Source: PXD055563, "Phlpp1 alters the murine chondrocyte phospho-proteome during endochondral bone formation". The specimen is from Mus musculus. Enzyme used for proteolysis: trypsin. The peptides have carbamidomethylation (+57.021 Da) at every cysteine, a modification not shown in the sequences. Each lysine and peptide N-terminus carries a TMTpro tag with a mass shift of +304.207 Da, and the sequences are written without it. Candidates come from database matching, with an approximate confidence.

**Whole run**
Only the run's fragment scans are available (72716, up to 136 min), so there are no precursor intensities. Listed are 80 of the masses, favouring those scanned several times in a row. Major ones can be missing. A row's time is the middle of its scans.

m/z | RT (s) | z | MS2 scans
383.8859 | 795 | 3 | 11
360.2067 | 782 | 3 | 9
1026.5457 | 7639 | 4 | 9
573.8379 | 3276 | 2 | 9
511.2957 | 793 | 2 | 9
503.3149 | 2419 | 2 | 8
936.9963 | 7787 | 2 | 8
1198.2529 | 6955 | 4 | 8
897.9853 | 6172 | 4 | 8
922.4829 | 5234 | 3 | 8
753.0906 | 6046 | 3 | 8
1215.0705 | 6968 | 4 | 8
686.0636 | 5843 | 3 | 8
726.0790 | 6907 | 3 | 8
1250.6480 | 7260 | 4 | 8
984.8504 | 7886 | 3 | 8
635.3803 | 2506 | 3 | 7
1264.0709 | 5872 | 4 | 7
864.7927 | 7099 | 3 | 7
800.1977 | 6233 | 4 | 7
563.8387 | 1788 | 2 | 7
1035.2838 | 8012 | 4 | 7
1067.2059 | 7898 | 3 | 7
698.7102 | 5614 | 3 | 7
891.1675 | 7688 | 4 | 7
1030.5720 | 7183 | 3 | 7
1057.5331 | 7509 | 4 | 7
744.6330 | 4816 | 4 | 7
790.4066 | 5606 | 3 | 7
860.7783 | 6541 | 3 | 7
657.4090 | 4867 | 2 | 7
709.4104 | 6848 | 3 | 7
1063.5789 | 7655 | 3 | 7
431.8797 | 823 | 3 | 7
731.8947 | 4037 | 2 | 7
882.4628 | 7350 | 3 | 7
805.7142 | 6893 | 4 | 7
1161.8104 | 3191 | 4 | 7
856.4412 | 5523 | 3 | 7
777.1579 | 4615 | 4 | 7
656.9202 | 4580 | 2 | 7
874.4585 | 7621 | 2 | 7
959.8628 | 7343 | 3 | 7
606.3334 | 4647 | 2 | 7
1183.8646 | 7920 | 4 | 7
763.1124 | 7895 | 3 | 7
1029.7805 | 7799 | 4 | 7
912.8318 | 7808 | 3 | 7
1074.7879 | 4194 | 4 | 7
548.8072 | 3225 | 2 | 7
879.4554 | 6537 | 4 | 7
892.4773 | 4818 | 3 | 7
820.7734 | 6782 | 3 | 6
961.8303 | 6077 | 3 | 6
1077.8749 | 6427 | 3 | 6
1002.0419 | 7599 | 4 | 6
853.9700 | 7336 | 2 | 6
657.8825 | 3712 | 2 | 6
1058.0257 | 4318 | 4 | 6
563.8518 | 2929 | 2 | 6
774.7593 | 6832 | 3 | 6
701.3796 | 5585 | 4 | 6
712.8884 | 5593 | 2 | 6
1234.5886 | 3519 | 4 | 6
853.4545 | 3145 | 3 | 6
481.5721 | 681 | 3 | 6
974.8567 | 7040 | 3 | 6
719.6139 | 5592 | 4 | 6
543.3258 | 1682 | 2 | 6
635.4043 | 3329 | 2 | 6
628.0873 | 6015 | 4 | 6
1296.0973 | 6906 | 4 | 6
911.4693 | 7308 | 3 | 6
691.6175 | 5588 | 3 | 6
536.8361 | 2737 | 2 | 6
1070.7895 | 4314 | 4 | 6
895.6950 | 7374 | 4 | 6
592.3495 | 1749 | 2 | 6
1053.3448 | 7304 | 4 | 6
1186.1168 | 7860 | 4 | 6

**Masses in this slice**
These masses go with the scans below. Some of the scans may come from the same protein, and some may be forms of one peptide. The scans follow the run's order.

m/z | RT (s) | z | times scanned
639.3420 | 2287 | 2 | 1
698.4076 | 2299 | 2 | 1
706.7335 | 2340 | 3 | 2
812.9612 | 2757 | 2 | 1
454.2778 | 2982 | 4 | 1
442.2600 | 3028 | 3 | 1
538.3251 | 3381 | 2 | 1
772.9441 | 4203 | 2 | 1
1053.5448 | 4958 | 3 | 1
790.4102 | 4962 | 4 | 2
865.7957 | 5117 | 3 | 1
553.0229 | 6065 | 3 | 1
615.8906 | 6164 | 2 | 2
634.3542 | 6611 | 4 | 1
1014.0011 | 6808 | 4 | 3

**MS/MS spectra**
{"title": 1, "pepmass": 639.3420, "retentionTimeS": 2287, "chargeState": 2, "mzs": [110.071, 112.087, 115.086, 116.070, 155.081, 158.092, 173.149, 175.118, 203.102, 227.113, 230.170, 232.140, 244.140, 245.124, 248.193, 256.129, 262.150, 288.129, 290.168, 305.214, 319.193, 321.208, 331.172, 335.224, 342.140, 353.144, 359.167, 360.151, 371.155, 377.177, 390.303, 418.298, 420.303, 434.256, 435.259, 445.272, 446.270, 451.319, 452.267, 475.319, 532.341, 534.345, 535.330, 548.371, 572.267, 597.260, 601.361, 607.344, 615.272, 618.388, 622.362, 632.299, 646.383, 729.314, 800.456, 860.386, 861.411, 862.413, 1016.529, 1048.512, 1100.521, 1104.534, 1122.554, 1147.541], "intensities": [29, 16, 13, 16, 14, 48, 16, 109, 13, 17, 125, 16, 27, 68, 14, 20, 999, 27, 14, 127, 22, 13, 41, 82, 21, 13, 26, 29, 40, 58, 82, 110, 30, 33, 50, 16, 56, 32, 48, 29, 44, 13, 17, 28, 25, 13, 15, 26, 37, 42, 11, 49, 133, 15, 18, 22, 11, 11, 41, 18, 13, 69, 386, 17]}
Identified fragments: 175.118 -> y1 | 262.150 -> y2 | 377.177 -> y3 | 632.299 -> y6 | 860.386 -> y9 | 418.298 -> b1 | 475.319 -> b2 | 532.341 -> b3 | 646.383 -> b4 | 800.456 -> b6 | 1016.529 -> b8 | 158.092 -> y1-NH3 | 244.140 -> y2-H2O | 245.124 -> y2-NH3 | 359.167 -> y3-H2O | 360.151 -> y3-NH3 | 615.272 -> y6-NH3 | 729.314 -> y7-NH3 | 390.303 -> a1 | 618.388 -> a4 | 155.081 -> internal PG | 256.129 -> internal PGT | 371.155 -> internal PGTN(deam) | 112.087 -> imm. R-NH3 | 305.214 -> intact tag
Candidates:
1) LGGNPGTN(deam)SR	0.99

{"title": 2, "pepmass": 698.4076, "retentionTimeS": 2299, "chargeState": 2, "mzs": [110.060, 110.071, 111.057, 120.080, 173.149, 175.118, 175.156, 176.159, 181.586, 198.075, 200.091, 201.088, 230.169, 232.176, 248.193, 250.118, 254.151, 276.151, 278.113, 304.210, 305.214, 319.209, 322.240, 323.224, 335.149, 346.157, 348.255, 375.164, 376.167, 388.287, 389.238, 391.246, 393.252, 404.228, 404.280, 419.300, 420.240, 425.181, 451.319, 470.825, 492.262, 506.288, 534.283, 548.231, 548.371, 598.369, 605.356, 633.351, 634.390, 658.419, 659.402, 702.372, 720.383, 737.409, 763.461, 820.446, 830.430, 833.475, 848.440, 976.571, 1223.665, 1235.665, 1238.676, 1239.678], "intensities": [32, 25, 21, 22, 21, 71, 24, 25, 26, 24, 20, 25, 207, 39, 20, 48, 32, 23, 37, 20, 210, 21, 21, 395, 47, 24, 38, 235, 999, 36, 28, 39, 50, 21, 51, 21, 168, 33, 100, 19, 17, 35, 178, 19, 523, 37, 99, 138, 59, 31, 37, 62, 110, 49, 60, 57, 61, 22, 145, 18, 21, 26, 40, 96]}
Identified fragments: 451.319 -> y1 | 548.371 -> y2 | 763.461 -> y4 | 976.571 -> y6 | 420.240 -> b1 | 534.283 -> b2 | 633.351 -> b3 | 720.383 -> b4 | 848.440 -> b5 | 658.419 -> y3-H2O | 659.402 -> y3-NH3 | 702.372 -> b4-H2O | 830.430 -> b5-H2O | 506.288 -> a2 | 605.356 -> a3 | 820.446 -> a5 | 305.214 -> intact tag
Candidates:
1) DNVSQPK	0.99

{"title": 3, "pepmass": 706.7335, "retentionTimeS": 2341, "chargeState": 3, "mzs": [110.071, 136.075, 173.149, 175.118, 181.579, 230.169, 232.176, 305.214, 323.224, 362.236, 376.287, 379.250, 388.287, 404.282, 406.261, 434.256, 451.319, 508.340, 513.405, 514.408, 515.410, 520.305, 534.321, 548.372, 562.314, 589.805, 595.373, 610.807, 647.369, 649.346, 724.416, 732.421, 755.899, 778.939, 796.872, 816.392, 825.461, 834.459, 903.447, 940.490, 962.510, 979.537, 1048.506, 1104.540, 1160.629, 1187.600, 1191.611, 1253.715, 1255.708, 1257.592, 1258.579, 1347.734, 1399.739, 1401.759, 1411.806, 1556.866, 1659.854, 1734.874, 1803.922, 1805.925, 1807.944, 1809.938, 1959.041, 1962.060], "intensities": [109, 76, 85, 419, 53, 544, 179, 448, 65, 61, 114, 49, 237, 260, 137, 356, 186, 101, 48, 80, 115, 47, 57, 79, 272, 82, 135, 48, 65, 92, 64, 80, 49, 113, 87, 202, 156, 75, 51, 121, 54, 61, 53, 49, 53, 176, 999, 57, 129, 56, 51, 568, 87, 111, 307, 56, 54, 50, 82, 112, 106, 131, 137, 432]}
Identified fragments: 451.319 -> y1 | 508.340 -> y2 | 595.373 -> y3 | 724.416 -> y4 | 825.461 -> y5 | 940.490 -> y6 | 1556.866 -> y9 | 778.939 -> y9^2 | 434.256 -> b1 | 562.314 -> b2 | 647.369 -> b6^2 | 834.459 -> y10-NH3^2 | 406.261 -> a1 | 534.321 -> a2 | 305.214 -> intact tag
Candidates:
1) EQPSKDTESGK	0.99

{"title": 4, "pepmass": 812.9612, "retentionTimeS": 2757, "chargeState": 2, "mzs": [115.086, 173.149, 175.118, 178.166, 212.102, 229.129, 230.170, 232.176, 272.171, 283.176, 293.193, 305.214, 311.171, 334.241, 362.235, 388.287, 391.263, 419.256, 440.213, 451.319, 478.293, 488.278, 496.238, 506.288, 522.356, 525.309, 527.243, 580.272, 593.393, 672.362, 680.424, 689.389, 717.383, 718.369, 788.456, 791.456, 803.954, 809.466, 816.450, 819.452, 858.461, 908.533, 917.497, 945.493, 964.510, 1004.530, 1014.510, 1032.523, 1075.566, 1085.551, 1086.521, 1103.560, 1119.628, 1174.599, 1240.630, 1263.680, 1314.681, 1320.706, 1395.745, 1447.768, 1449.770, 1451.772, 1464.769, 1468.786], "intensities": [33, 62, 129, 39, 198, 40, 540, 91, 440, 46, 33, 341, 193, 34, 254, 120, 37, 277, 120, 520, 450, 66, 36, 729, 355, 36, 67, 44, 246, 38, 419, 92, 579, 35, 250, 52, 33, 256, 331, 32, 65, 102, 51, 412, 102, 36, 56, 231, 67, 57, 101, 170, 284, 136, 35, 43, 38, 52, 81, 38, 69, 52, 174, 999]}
Identified fragments: 451.319 -> y1 | 522.356 -> y2 | 593.393 -> y3 | 680.424 -> y4 | 809.466 -> y5 | 908.533 -> y6 | 1119.628 -> y8 | 1263.680 -> y10 | 362.235 -> b1 | 419.256 -> b2 | 506.288 -> b3 | 717.383 -> b5 | 816.450 -> b6 | 945.493 -> b7 | 1032.523 -> b8 | 1103.560 -> b9 | 1174.599 -> b10 | 791.456 -> y5-H2O | 488.278 -> b3-H2O | 1014.510 -> b8-H2O | 1085.551 -> b9-H2O | 334.241 -> a1 | 391.263 -> a2 | 478.293 -> a3 | 689.389 -> a5 | 788.456 -> a6 | 917.497 -> a7 | 1004.530 -> a8 | 1075.566 -> a9 | 803.954 -> parent-H2O^2 | 212.102 -> internal PN | 311.171 -> internal PNV | 440.213 -> internal PNVE | 527.243 -> internal PNVES | 305.214 -> intact tag
Candidates:
1) GGSPNVESAAK	0.99

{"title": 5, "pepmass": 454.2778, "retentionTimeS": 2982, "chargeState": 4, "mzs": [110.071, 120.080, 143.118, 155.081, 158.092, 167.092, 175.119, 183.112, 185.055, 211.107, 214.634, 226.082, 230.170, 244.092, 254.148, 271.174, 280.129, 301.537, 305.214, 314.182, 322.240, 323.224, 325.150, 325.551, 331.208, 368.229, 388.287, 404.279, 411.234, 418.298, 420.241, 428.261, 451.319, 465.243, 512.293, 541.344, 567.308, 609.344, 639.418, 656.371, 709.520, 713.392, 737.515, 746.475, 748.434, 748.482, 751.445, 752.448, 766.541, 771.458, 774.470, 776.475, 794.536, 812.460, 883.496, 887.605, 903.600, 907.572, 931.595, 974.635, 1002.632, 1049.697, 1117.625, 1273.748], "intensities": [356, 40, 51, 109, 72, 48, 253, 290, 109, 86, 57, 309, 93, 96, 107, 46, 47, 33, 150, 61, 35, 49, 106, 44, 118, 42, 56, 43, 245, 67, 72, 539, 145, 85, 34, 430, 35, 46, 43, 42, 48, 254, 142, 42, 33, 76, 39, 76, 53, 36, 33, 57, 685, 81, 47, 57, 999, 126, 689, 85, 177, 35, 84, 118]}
Identified fragments: 175.119 -> y1 | 331.208 -> y3 | 428.261 -> y4 | 214.634 -> y4^2 | 541.344 -> y5 | 271.174 -> y5^2 | 656.371 -> y6 | 713.392 -> y7 | 812.460 -> y8 | 883.496 -> y9 | 737.515 -> b1 | 794.536 -> b2 | 931.595 -> b3 | 1002.632 -> b4 | 1273.748 -> b7 | 158.092 -> y1-NH3 | 314.182 -> y3-NH3 | 411.234 -> y4-NH3 | 709.520 -> a1 | 766.541 -> a2 | 903.600 -> a3 | 974.635 -> a4 | 155.081 -> internal PG | 254.148 -> internal PGV | 110.071 -> imm. H | 305.214 -> intact tag
Candidates:
1) KGHAVGDIPGVR	0.99

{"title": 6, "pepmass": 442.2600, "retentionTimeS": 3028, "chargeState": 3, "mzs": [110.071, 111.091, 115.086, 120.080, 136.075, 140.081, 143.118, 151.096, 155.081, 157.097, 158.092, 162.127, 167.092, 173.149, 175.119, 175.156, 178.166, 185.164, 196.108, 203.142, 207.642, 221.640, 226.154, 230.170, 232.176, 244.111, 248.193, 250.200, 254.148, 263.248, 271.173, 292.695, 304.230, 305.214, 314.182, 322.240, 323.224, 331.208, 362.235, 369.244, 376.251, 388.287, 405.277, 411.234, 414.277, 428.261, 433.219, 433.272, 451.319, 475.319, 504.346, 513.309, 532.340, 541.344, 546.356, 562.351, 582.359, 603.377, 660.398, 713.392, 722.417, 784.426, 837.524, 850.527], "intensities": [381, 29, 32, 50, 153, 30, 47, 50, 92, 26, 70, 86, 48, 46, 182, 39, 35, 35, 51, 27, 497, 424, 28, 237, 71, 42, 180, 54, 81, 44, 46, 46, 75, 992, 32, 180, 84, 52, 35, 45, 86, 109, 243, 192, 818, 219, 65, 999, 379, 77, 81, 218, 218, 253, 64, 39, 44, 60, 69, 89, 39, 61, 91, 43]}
Compared with scan 5, the neutral mass is about 489.32 Da lighter. The peaks in common include that scan's y1, y3, y4, y5, y5^2 and y7. Moved by the same mass: scan 5's b4 to 513.309 (b2 here), b7 to 784.426 (b5 here).
Identified fragments: 175.119 -> y1 | 331.208 -> y3 | 428.261 -> y4 | 541.344 -> y5 | 271.173 -> y5^2 | 713.392 -> y7 | 221.640 -> b1^2 | 513.309 -> b2 | 784.426 -> b5 | 158.092 -> y1-NH3 | 314.182 -> y3-NH3 | 411.234 -> y4-NH3 | 414.277 -> a1 | 254.148 -> internal PGV | 110.071 -> imm. H | 305.214 -> intact tag
Candidates:
1) HAVGDIPGVR	0.99

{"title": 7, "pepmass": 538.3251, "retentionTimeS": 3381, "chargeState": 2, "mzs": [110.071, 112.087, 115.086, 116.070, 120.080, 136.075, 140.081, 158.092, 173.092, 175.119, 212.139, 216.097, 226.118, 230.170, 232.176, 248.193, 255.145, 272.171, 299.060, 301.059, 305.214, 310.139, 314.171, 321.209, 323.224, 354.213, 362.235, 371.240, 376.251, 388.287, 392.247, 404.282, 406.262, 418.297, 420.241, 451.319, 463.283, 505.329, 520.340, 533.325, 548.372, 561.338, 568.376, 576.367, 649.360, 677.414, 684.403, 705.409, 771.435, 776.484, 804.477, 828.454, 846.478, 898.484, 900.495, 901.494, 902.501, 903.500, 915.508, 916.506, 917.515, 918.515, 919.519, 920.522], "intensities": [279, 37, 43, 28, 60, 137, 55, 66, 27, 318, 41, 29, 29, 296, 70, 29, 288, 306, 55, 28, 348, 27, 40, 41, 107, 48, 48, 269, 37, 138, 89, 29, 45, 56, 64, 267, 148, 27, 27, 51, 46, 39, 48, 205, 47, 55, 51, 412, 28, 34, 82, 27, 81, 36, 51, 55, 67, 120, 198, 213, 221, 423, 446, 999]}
Identified fragments: 175.119 -> y1 | 272.171 -> y2 | 371.240 -> y3 | 684.403 -> y6 | 392.247 -> b1 | 463.283 -> b2 | 576.367 -> b3 | 705.409 -> b4 | 804.477 -> b5 | 158.092 -> y1-NH3 | 255.145 -> y2-NH3 | 354.213 -> y3-NH3 | 548.372 -> a3 | 677.414 -> a4 | 776.484 -> a5 | 314.171 -> internal ALE | 112.087 -> imm. R-NH3 | 305.214 -> intact tag
Candidates:
1) SALEVPR	0.99

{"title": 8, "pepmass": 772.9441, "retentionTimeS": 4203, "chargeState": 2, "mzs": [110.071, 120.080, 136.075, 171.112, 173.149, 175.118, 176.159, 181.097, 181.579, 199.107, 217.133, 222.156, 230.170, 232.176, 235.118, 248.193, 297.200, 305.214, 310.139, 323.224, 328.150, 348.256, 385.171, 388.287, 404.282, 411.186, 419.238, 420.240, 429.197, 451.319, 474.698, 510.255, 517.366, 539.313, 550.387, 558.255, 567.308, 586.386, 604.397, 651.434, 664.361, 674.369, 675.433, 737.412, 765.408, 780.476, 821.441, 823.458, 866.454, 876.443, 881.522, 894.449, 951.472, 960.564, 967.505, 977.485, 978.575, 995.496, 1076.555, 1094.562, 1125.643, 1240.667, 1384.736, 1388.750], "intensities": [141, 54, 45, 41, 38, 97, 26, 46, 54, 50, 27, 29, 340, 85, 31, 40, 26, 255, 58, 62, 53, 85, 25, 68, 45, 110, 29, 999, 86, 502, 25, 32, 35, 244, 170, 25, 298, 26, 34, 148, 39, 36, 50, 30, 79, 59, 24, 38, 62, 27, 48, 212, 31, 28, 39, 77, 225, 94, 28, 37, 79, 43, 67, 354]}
Identified fragments: 451.319 -> y1 | 550.387 -> y2 | 651.434 -> y3 | 780.476 -> y4 | 881.522 -> y5 | 978.575 -> y6 | 1125.643 -> y7 | 420.240 -> b1 | 567.308 -> b2 | 664.361 -> b3 | 765.408 -> b4 | 894.449 -> b5 | 995.496 -> b6 | 1094.562 -> b7 | 960.564 -> y6-H2O | 876.443 -> b5-H2O | 977.485 -> b6-H2O | 1076.555 -> b7-H2O | 539.313 -> a2 | 737.412 -> a4 | 866.454 -> a5 | 967.505 -> a6 | 171.112 -> internal PT-CO | 181.097 -> internal PT-H2O | 199.107 -> internal PT | 310.139 -> internal PTE-H2O | 328.150 -> internal PTE | 429.197 -> internal PTET | 120.080 -> imm. F | 305.214 -> intact tag
Candidates:
1) DFPTETVK	0.99

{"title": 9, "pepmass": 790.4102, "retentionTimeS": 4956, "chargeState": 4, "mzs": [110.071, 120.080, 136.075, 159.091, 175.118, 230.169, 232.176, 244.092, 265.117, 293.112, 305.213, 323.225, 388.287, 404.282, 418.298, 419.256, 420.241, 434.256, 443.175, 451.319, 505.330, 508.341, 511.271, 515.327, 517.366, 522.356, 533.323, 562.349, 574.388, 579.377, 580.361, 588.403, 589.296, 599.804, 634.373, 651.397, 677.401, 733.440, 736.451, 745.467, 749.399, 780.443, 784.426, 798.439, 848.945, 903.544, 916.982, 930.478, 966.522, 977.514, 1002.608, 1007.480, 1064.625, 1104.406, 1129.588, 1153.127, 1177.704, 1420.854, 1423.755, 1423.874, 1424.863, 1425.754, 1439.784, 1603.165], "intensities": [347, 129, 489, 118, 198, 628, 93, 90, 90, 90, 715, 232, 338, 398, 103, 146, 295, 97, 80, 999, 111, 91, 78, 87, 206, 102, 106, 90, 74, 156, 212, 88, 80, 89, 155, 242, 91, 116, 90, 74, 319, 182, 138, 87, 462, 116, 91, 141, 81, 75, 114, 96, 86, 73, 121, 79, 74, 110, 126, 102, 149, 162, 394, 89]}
Identified fragments: 451.319 -> y1 | 580.361 -> y2 | 651.397 -> y3 | 780.443 -> y4 | 420.241 -> b1 | 533.323 -> b2 | 634.373 -> b3 | 749.399 -> b4 | 1007.480 -> b6 | 1439.784 -> b7 | 784.426 -> b8^2 | 848.945 -> b9^2 | 930.478 -> b10^2 | 562.349 -> y2-H2O | 505.330 -> a2 | 136.075 -> imm. Y | 305.213 -> intact tag
Candidates:
1) DLTDEEKQEYLNEYEAEK	0.99

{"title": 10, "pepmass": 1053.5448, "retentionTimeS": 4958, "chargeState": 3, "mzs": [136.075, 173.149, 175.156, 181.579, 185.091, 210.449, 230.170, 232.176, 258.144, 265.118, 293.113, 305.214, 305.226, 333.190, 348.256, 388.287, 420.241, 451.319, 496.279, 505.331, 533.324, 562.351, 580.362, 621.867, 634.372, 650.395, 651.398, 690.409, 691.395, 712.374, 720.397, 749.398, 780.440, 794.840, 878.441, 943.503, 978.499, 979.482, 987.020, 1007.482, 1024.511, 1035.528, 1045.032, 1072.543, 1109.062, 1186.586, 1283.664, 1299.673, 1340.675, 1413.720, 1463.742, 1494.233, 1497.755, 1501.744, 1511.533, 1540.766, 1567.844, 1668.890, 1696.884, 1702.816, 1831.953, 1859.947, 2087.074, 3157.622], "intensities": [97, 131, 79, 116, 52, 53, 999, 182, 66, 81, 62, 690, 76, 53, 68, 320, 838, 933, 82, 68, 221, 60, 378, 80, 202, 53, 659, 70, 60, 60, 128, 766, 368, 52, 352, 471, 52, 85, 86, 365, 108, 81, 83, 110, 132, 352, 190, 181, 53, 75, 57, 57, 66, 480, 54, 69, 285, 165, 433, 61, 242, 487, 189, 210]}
The same neutral mass as scan 9, at another charge and at about the same time. The peaks in common include scan 9's b2, b3, b4, b6, y1, y2, y3 and y4.
Identified fragments: 451.319 -> y1 | 580.362 -> y2 | 651.398 -> y3 | 780.440 -> y4 | 943.503 -> y5 | 1072.543 -> y6 | 1186.586 -> y7 | 1299.673 -> y8 | 420.241 -> b1 | 533.324 -> b2 | 634.372 -> b3 | 749.398 -> b4 | 878.441 -> b5 | 1007.482 -> b6 | 720.397 -> b7^2 | 1567.844 -> b8 | 1696.884 -> b9 | 1859.947 -> b10 | 987.020 -> b11^2 | 2087.074 -> b12 | 562.351 -> y2-H2O | 1702.816 -> y11-NH3 | 978.499 -> b11-NH3^2 | 1035.528 -> b12-NH3^2 | 505.331 -> a2 | 979.482 -> a6 | 1668.890 -> a9 | 1831.953 -> a10 | 265.118 -> internal EY-CO | 293.113 -> internal EY | 690.409 -> internal EKQ | 691.395 -> internal EEK | 136.075 -> imm. Y | 305.214 -> intact tag
Candidates:
1) DLTDEEKQEYLNEYEAEK	0.99

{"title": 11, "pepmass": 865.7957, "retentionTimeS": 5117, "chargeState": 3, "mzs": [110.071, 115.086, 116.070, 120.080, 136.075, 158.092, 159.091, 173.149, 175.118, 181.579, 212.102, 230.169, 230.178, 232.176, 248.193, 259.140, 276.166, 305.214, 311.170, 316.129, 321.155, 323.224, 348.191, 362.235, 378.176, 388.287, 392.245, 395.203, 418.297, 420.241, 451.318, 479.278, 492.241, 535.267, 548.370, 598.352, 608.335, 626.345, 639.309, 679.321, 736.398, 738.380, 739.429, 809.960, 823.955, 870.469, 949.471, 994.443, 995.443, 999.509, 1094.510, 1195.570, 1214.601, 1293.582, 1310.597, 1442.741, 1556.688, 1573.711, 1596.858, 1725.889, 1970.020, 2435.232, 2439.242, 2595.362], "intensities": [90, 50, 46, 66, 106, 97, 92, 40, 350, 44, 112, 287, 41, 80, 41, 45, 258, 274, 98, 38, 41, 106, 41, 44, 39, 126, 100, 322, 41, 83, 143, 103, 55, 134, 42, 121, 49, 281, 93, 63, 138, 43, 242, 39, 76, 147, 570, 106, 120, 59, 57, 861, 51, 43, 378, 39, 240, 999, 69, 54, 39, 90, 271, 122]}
Identified fragments: 175.118 -> y1 | 276.166 -> y2 | 492.241 -> y4 | 639.309 -> y5 | 738.380 -> y6 | 949.471 -> y8 | 1596.858 -> y11 | 1725.889 -> y12 | 1970.020 -> y14 | 392.245 -> b1 | 479.278 -> b2 | 626.345 -> b3 | 739.429 -> b4 | 870.469 -> b5 | 999.509 -> b6 | 1214.601 -> b8 | 823.955 -> b9^2 | 158.092 -> y1-NH3 | 259.140 -> y2-NH3 | 608.335 -> b3-H2O | 598.352 -> a3 | 2595.362 -> parent | 311.170 -> internal PNV | 348.191 -> internal SFI | 120.080 -> imm. F | 305.214 -> intact tag
Candidates:
1) SSFIMESQKPNVFSETR	0.99
Further peaks fit a co-eluting peptide: DDGSWEVIEGYR (2+, m/z 865.42): 395.203 -> y3 | 535.267 -> b2 | 679.321 -> b4 | 736.398 -> y6 | 994.443 -> b6 | 1195.570 -> y10 | 1310.597 -> y11

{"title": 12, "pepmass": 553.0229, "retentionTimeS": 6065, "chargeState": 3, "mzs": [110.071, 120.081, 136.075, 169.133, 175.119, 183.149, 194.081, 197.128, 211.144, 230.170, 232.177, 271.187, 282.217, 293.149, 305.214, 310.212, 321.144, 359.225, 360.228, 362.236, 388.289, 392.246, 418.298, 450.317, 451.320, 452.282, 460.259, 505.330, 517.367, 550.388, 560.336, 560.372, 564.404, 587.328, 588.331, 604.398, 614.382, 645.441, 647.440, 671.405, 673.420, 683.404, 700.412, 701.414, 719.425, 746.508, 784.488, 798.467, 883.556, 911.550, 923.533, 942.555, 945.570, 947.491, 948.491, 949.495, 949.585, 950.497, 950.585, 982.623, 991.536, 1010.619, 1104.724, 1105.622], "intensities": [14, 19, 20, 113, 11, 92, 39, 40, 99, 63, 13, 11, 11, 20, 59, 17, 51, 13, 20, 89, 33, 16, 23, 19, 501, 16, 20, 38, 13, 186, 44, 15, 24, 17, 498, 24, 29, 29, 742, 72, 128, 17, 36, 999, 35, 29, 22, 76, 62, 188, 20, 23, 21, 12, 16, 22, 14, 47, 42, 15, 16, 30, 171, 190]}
Identified fragments: 451.320 -> y1 | 550.388 -> y2 | 647.440 -> y3 | 746.508 -> y4 | 362.236 -> b1 | 588.331 -> b3 | 701.414 -> b4 | 798.467 -> b5 | 911.550 -> b6 | 1010.619 -> b7 | 683.404 -> b4-H2O | 560.336 -> a3 | 673.420 -> a4 | 883.556 -> a6 | 982.623 -> a7 | 169.133 -> internal VP-CO | 183.149 -> internal LP-CO | 197.128 -> internal VP | 211.144 -> internal LP | 310.212 -> internal PLV | 305.214 -> intact tag
Candidates:
1) GPELPLVPVK	0.99

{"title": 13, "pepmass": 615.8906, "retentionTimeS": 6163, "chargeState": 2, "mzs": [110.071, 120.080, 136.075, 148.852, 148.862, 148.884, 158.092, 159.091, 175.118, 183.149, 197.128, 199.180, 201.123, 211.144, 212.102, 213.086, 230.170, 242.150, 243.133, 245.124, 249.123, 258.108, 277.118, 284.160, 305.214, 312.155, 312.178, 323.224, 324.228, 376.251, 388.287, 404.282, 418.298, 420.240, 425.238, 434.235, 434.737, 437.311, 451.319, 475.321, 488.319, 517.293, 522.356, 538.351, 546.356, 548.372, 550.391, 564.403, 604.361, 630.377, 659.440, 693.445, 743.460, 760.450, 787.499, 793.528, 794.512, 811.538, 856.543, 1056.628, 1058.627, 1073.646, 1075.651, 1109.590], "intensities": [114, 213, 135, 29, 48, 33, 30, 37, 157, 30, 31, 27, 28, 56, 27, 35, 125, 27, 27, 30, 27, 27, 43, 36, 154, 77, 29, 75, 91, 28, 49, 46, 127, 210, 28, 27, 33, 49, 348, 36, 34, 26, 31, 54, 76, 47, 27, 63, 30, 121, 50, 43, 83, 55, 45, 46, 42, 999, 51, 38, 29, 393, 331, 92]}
Identified fragments: 175.118 -> y1 | 488.319 -> y4 | 811.538 -> y7 | 420.240 -> b1 | 517.293 -> b2 | 630.377 -> b3 | 743.460 -> b4 | 856.543 -> b5 | 158.092 -> y1-NH3 | 245.124 -> y2-NH3 | 793.528 -> y7-H2O | 794.512 -> y7-NH3 | 324.228 -> internal PLI | 437.311 -> internal PLIL | 305.214 -> intact tag
Candidates:
1) DPLILLSR	0.95

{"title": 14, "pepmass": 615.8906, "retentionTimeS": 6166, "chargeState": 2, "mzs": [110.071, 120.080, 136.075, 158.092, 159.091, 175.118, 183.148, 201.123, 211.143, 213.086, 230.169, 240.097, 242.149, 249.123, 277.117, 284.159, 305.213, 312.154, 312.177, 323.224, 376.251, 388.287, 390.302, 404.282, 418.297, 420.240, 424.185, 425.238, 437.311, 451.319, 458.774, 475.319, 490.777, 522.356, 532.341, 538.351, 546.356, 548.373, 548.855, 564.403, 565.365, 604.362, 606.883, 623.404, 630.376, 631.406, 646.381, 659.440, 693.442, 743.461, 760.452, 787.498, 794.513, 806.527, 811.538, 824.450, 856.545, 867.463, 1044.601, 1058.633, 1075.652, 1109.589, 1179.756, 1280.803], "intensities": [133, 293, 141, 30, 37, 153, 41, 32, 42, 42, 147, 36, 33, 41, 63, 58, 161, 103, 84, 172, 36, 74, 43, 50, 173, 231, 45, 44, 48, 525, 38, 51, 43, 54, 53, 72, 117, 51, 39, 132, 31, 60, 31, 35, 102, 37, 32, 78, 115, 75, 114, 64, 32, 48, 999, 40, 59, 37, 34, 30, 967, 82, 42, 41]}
Same precursor as scan 13 and at about the same time. The peaks in common include that scan's b1, b3, b4, b5, y1 and y7.
Identified fragments: 175.118 -> y1 | 811.538 -> y7 | 420.240 -> b1 | 630.376 -> b3 | 743.461 -> b4 | 856.545 -> b5 | 158.092 -> y1-NH3 | 794.513 -> y7-NH3 | 606.883 -> parent-H2O^2 | 437.311 -> internal PLIL | 305.213 -> intact tag
Candidates:
1) DPLILLSR	0.90

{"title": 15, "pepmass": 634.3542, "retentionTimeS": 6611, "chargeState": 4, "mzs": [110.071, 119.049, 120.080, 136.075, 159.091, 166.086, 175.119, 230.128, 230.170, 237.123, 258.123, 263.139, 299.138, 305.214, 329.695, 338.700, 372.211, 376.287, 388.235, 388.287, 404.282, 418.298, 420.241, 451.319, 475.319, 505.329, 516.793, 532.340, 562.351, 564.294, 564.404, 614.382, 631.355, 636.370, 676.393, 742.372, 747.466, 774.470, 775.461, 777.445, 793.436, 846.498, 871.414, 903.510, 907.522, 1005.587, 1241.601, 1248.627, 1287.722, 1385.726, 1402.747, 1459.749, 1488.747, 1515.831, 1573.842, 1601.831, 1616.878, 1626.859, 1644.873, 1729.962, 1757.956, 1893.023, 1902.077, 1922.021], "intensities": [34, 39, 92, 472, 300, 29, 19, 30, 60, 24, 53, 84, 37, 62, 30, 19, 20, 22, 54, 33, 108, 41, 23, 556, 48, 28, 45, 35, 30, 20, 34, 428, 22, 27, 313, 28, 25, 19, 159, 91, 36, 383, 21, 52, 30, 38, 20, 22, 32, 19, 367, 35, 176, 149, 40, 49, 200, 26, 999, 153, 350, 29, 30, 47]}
Identified fragments: 451.319 -> y1 | 614.382 -> y2 | 777.445 -> y3 | 404.282 -> b1 | 532.340 -> b2 | 774.470 -> b4 | 903.510 -> b5 | 1287.722 -> b8 | 1402.747 -> b9 | 1515.831 -> b10 | 1644.873 -> b11 | 1757.956 -> b12 | 1385.726 -> b9-NH3 | 1626.859 -> b11-H2O | 376.287 -> a1 | 1616.878 -> a11 | 1729.962 -> a12 | 136.075 -> imm. Y | 305.214 -> intact tag
Candidates:
1) VQLEELRDDLELYYK	0.99

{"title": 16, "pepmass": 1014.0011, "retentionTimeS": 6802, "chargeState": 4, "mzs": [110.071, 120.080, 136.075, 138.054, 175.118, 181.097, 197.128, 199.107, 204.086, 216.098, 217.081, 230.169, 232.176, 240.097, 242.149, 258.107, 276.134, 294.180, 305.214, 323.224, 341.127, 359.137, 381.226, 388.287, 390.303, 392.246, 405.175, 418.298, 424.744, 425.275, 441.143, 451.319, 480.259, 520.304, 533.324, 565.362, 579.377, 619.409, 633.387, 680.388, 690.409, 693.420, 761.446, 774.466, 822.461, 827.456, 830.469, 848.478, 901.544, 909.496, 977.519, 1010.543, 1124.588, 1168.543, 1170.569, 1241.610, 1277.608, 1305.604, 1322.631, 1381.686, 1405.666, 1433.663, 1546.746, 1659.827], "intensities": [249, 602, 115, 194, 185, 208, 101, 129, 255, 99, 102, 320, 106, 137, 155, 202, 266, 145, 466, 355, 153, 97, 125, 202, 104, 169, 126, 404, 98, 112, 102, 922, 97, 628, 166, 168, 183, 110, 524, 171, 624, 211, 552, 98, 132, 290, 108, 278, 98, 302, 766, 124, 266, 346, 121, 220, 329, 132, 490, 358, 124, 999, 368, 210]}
Identified fragments: 451.319 -> y1 | 579.377 -> y2 | 693.420 -> y3 | 822.461 -> y4 | 909.496 -> y5 | 1010.543 -> y6 | 1170.569 -> y7 | 1241.610 -> y8 | 392.246 -> b1 | 520.304 -> b2 | 633.387 -> b3 | 690.409 -> b4 | 761.446 -> b5 | 848.478 -> b6 | 977.519 -> b7 | 1124.588 -> b8 | 1381.686 -> b10 | 830.469 -> b6-H2O | 181.097 -> internal PT-H2O | 199.107 -> internal PT | 216.098 -> internal SQ | 217.081 -> internal SE | 240.097 -> internal QE-H2O | 242.149 -> internal QI | 258.107 -> internal QE | 276.134 -> internal FQ | 341.127 -> internal CPT-H2O | 359.137 -> internal CPT | 405.175 -> internal EFQ | 425.275 -> internal PTIL | 120.080 -> imm. F | 305.214 -> intact tag
Candidates:
1) SQIGASEFQEFCPTILQQLDSQACTSENQK	0.99

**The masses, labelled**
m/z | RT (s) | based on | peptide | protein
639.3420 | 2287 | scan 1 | LGGNPGTN(deam)SR | Smarce1
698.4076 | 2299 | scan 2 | DNVSQPK | Slc39a14
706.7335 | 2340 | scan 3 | EQPSKDTESGK | Champ1
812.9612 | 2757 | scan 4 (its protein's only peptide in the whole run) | GGSPNVESAAK | Gnl3 (rests on one peptide)
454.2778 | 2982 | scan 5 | KGHAVGDIPGVR | Rps23
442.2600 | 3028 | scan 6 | HAVGDIPGVR | Rps23
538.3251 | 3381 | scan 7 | SALEVPR | Cog2
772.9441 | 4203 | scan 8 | DFPTETVK | Ifrd1
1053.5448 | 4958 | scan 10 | DLTDEEKQEYLNEYEAEK | Smarce1
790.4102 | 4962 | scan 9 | DLTDEEKQEYLNEYEAEK | Smarce1
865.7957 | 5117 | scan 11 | SSFIMESQKPNVFSETR | Champ1
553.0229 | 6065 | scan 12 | GPELPLVPVK | Snrnp40
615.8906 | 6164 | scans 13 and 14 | DPLILLSR | Poglut1
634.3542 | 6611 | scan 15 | VQLEELRDDLELYYK | Cog2
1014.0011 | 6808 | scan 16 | SQIGASEFQEFCPTILQQLDSQACTSENQK | Slc39a14

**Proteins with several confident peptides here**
- Scans 1, 9 and 10: 2 peptides of SWI/SNF-related matrix-associated actin-dependent regulator of chromatin subfamily E member 1 (Smarce1, O54941). These scans cover residues 41-50 and 106-123 of its 411 residues.
- Scans 2 and 16: 2 peptides of Metal cation symporter ZIP14 (Slc39a14, Q75N73). These scans cover residues 74-80 and 105-134 of its 489 residues.
- Scans 3 and 11: 2 peptides of Chromosome alignment-maintaining phosphoprotein 1 (Champ1, Q8K327). These scans cover residues 97-107 and 471-487 of its 802 residues.
- Scans 5 and 6: 2 peptides of Small ribosomal subunit protein uS12 (Rps23, P62267). These scans cover residues 108-119 of its 143 residues.
- Scans 7 and 15: 2 peptides of Conserved oligomeric Golgi complex subunit 2 (Cog2, Q921L5). These scans cover residues 40-54 and 577-583 of its 731 residues.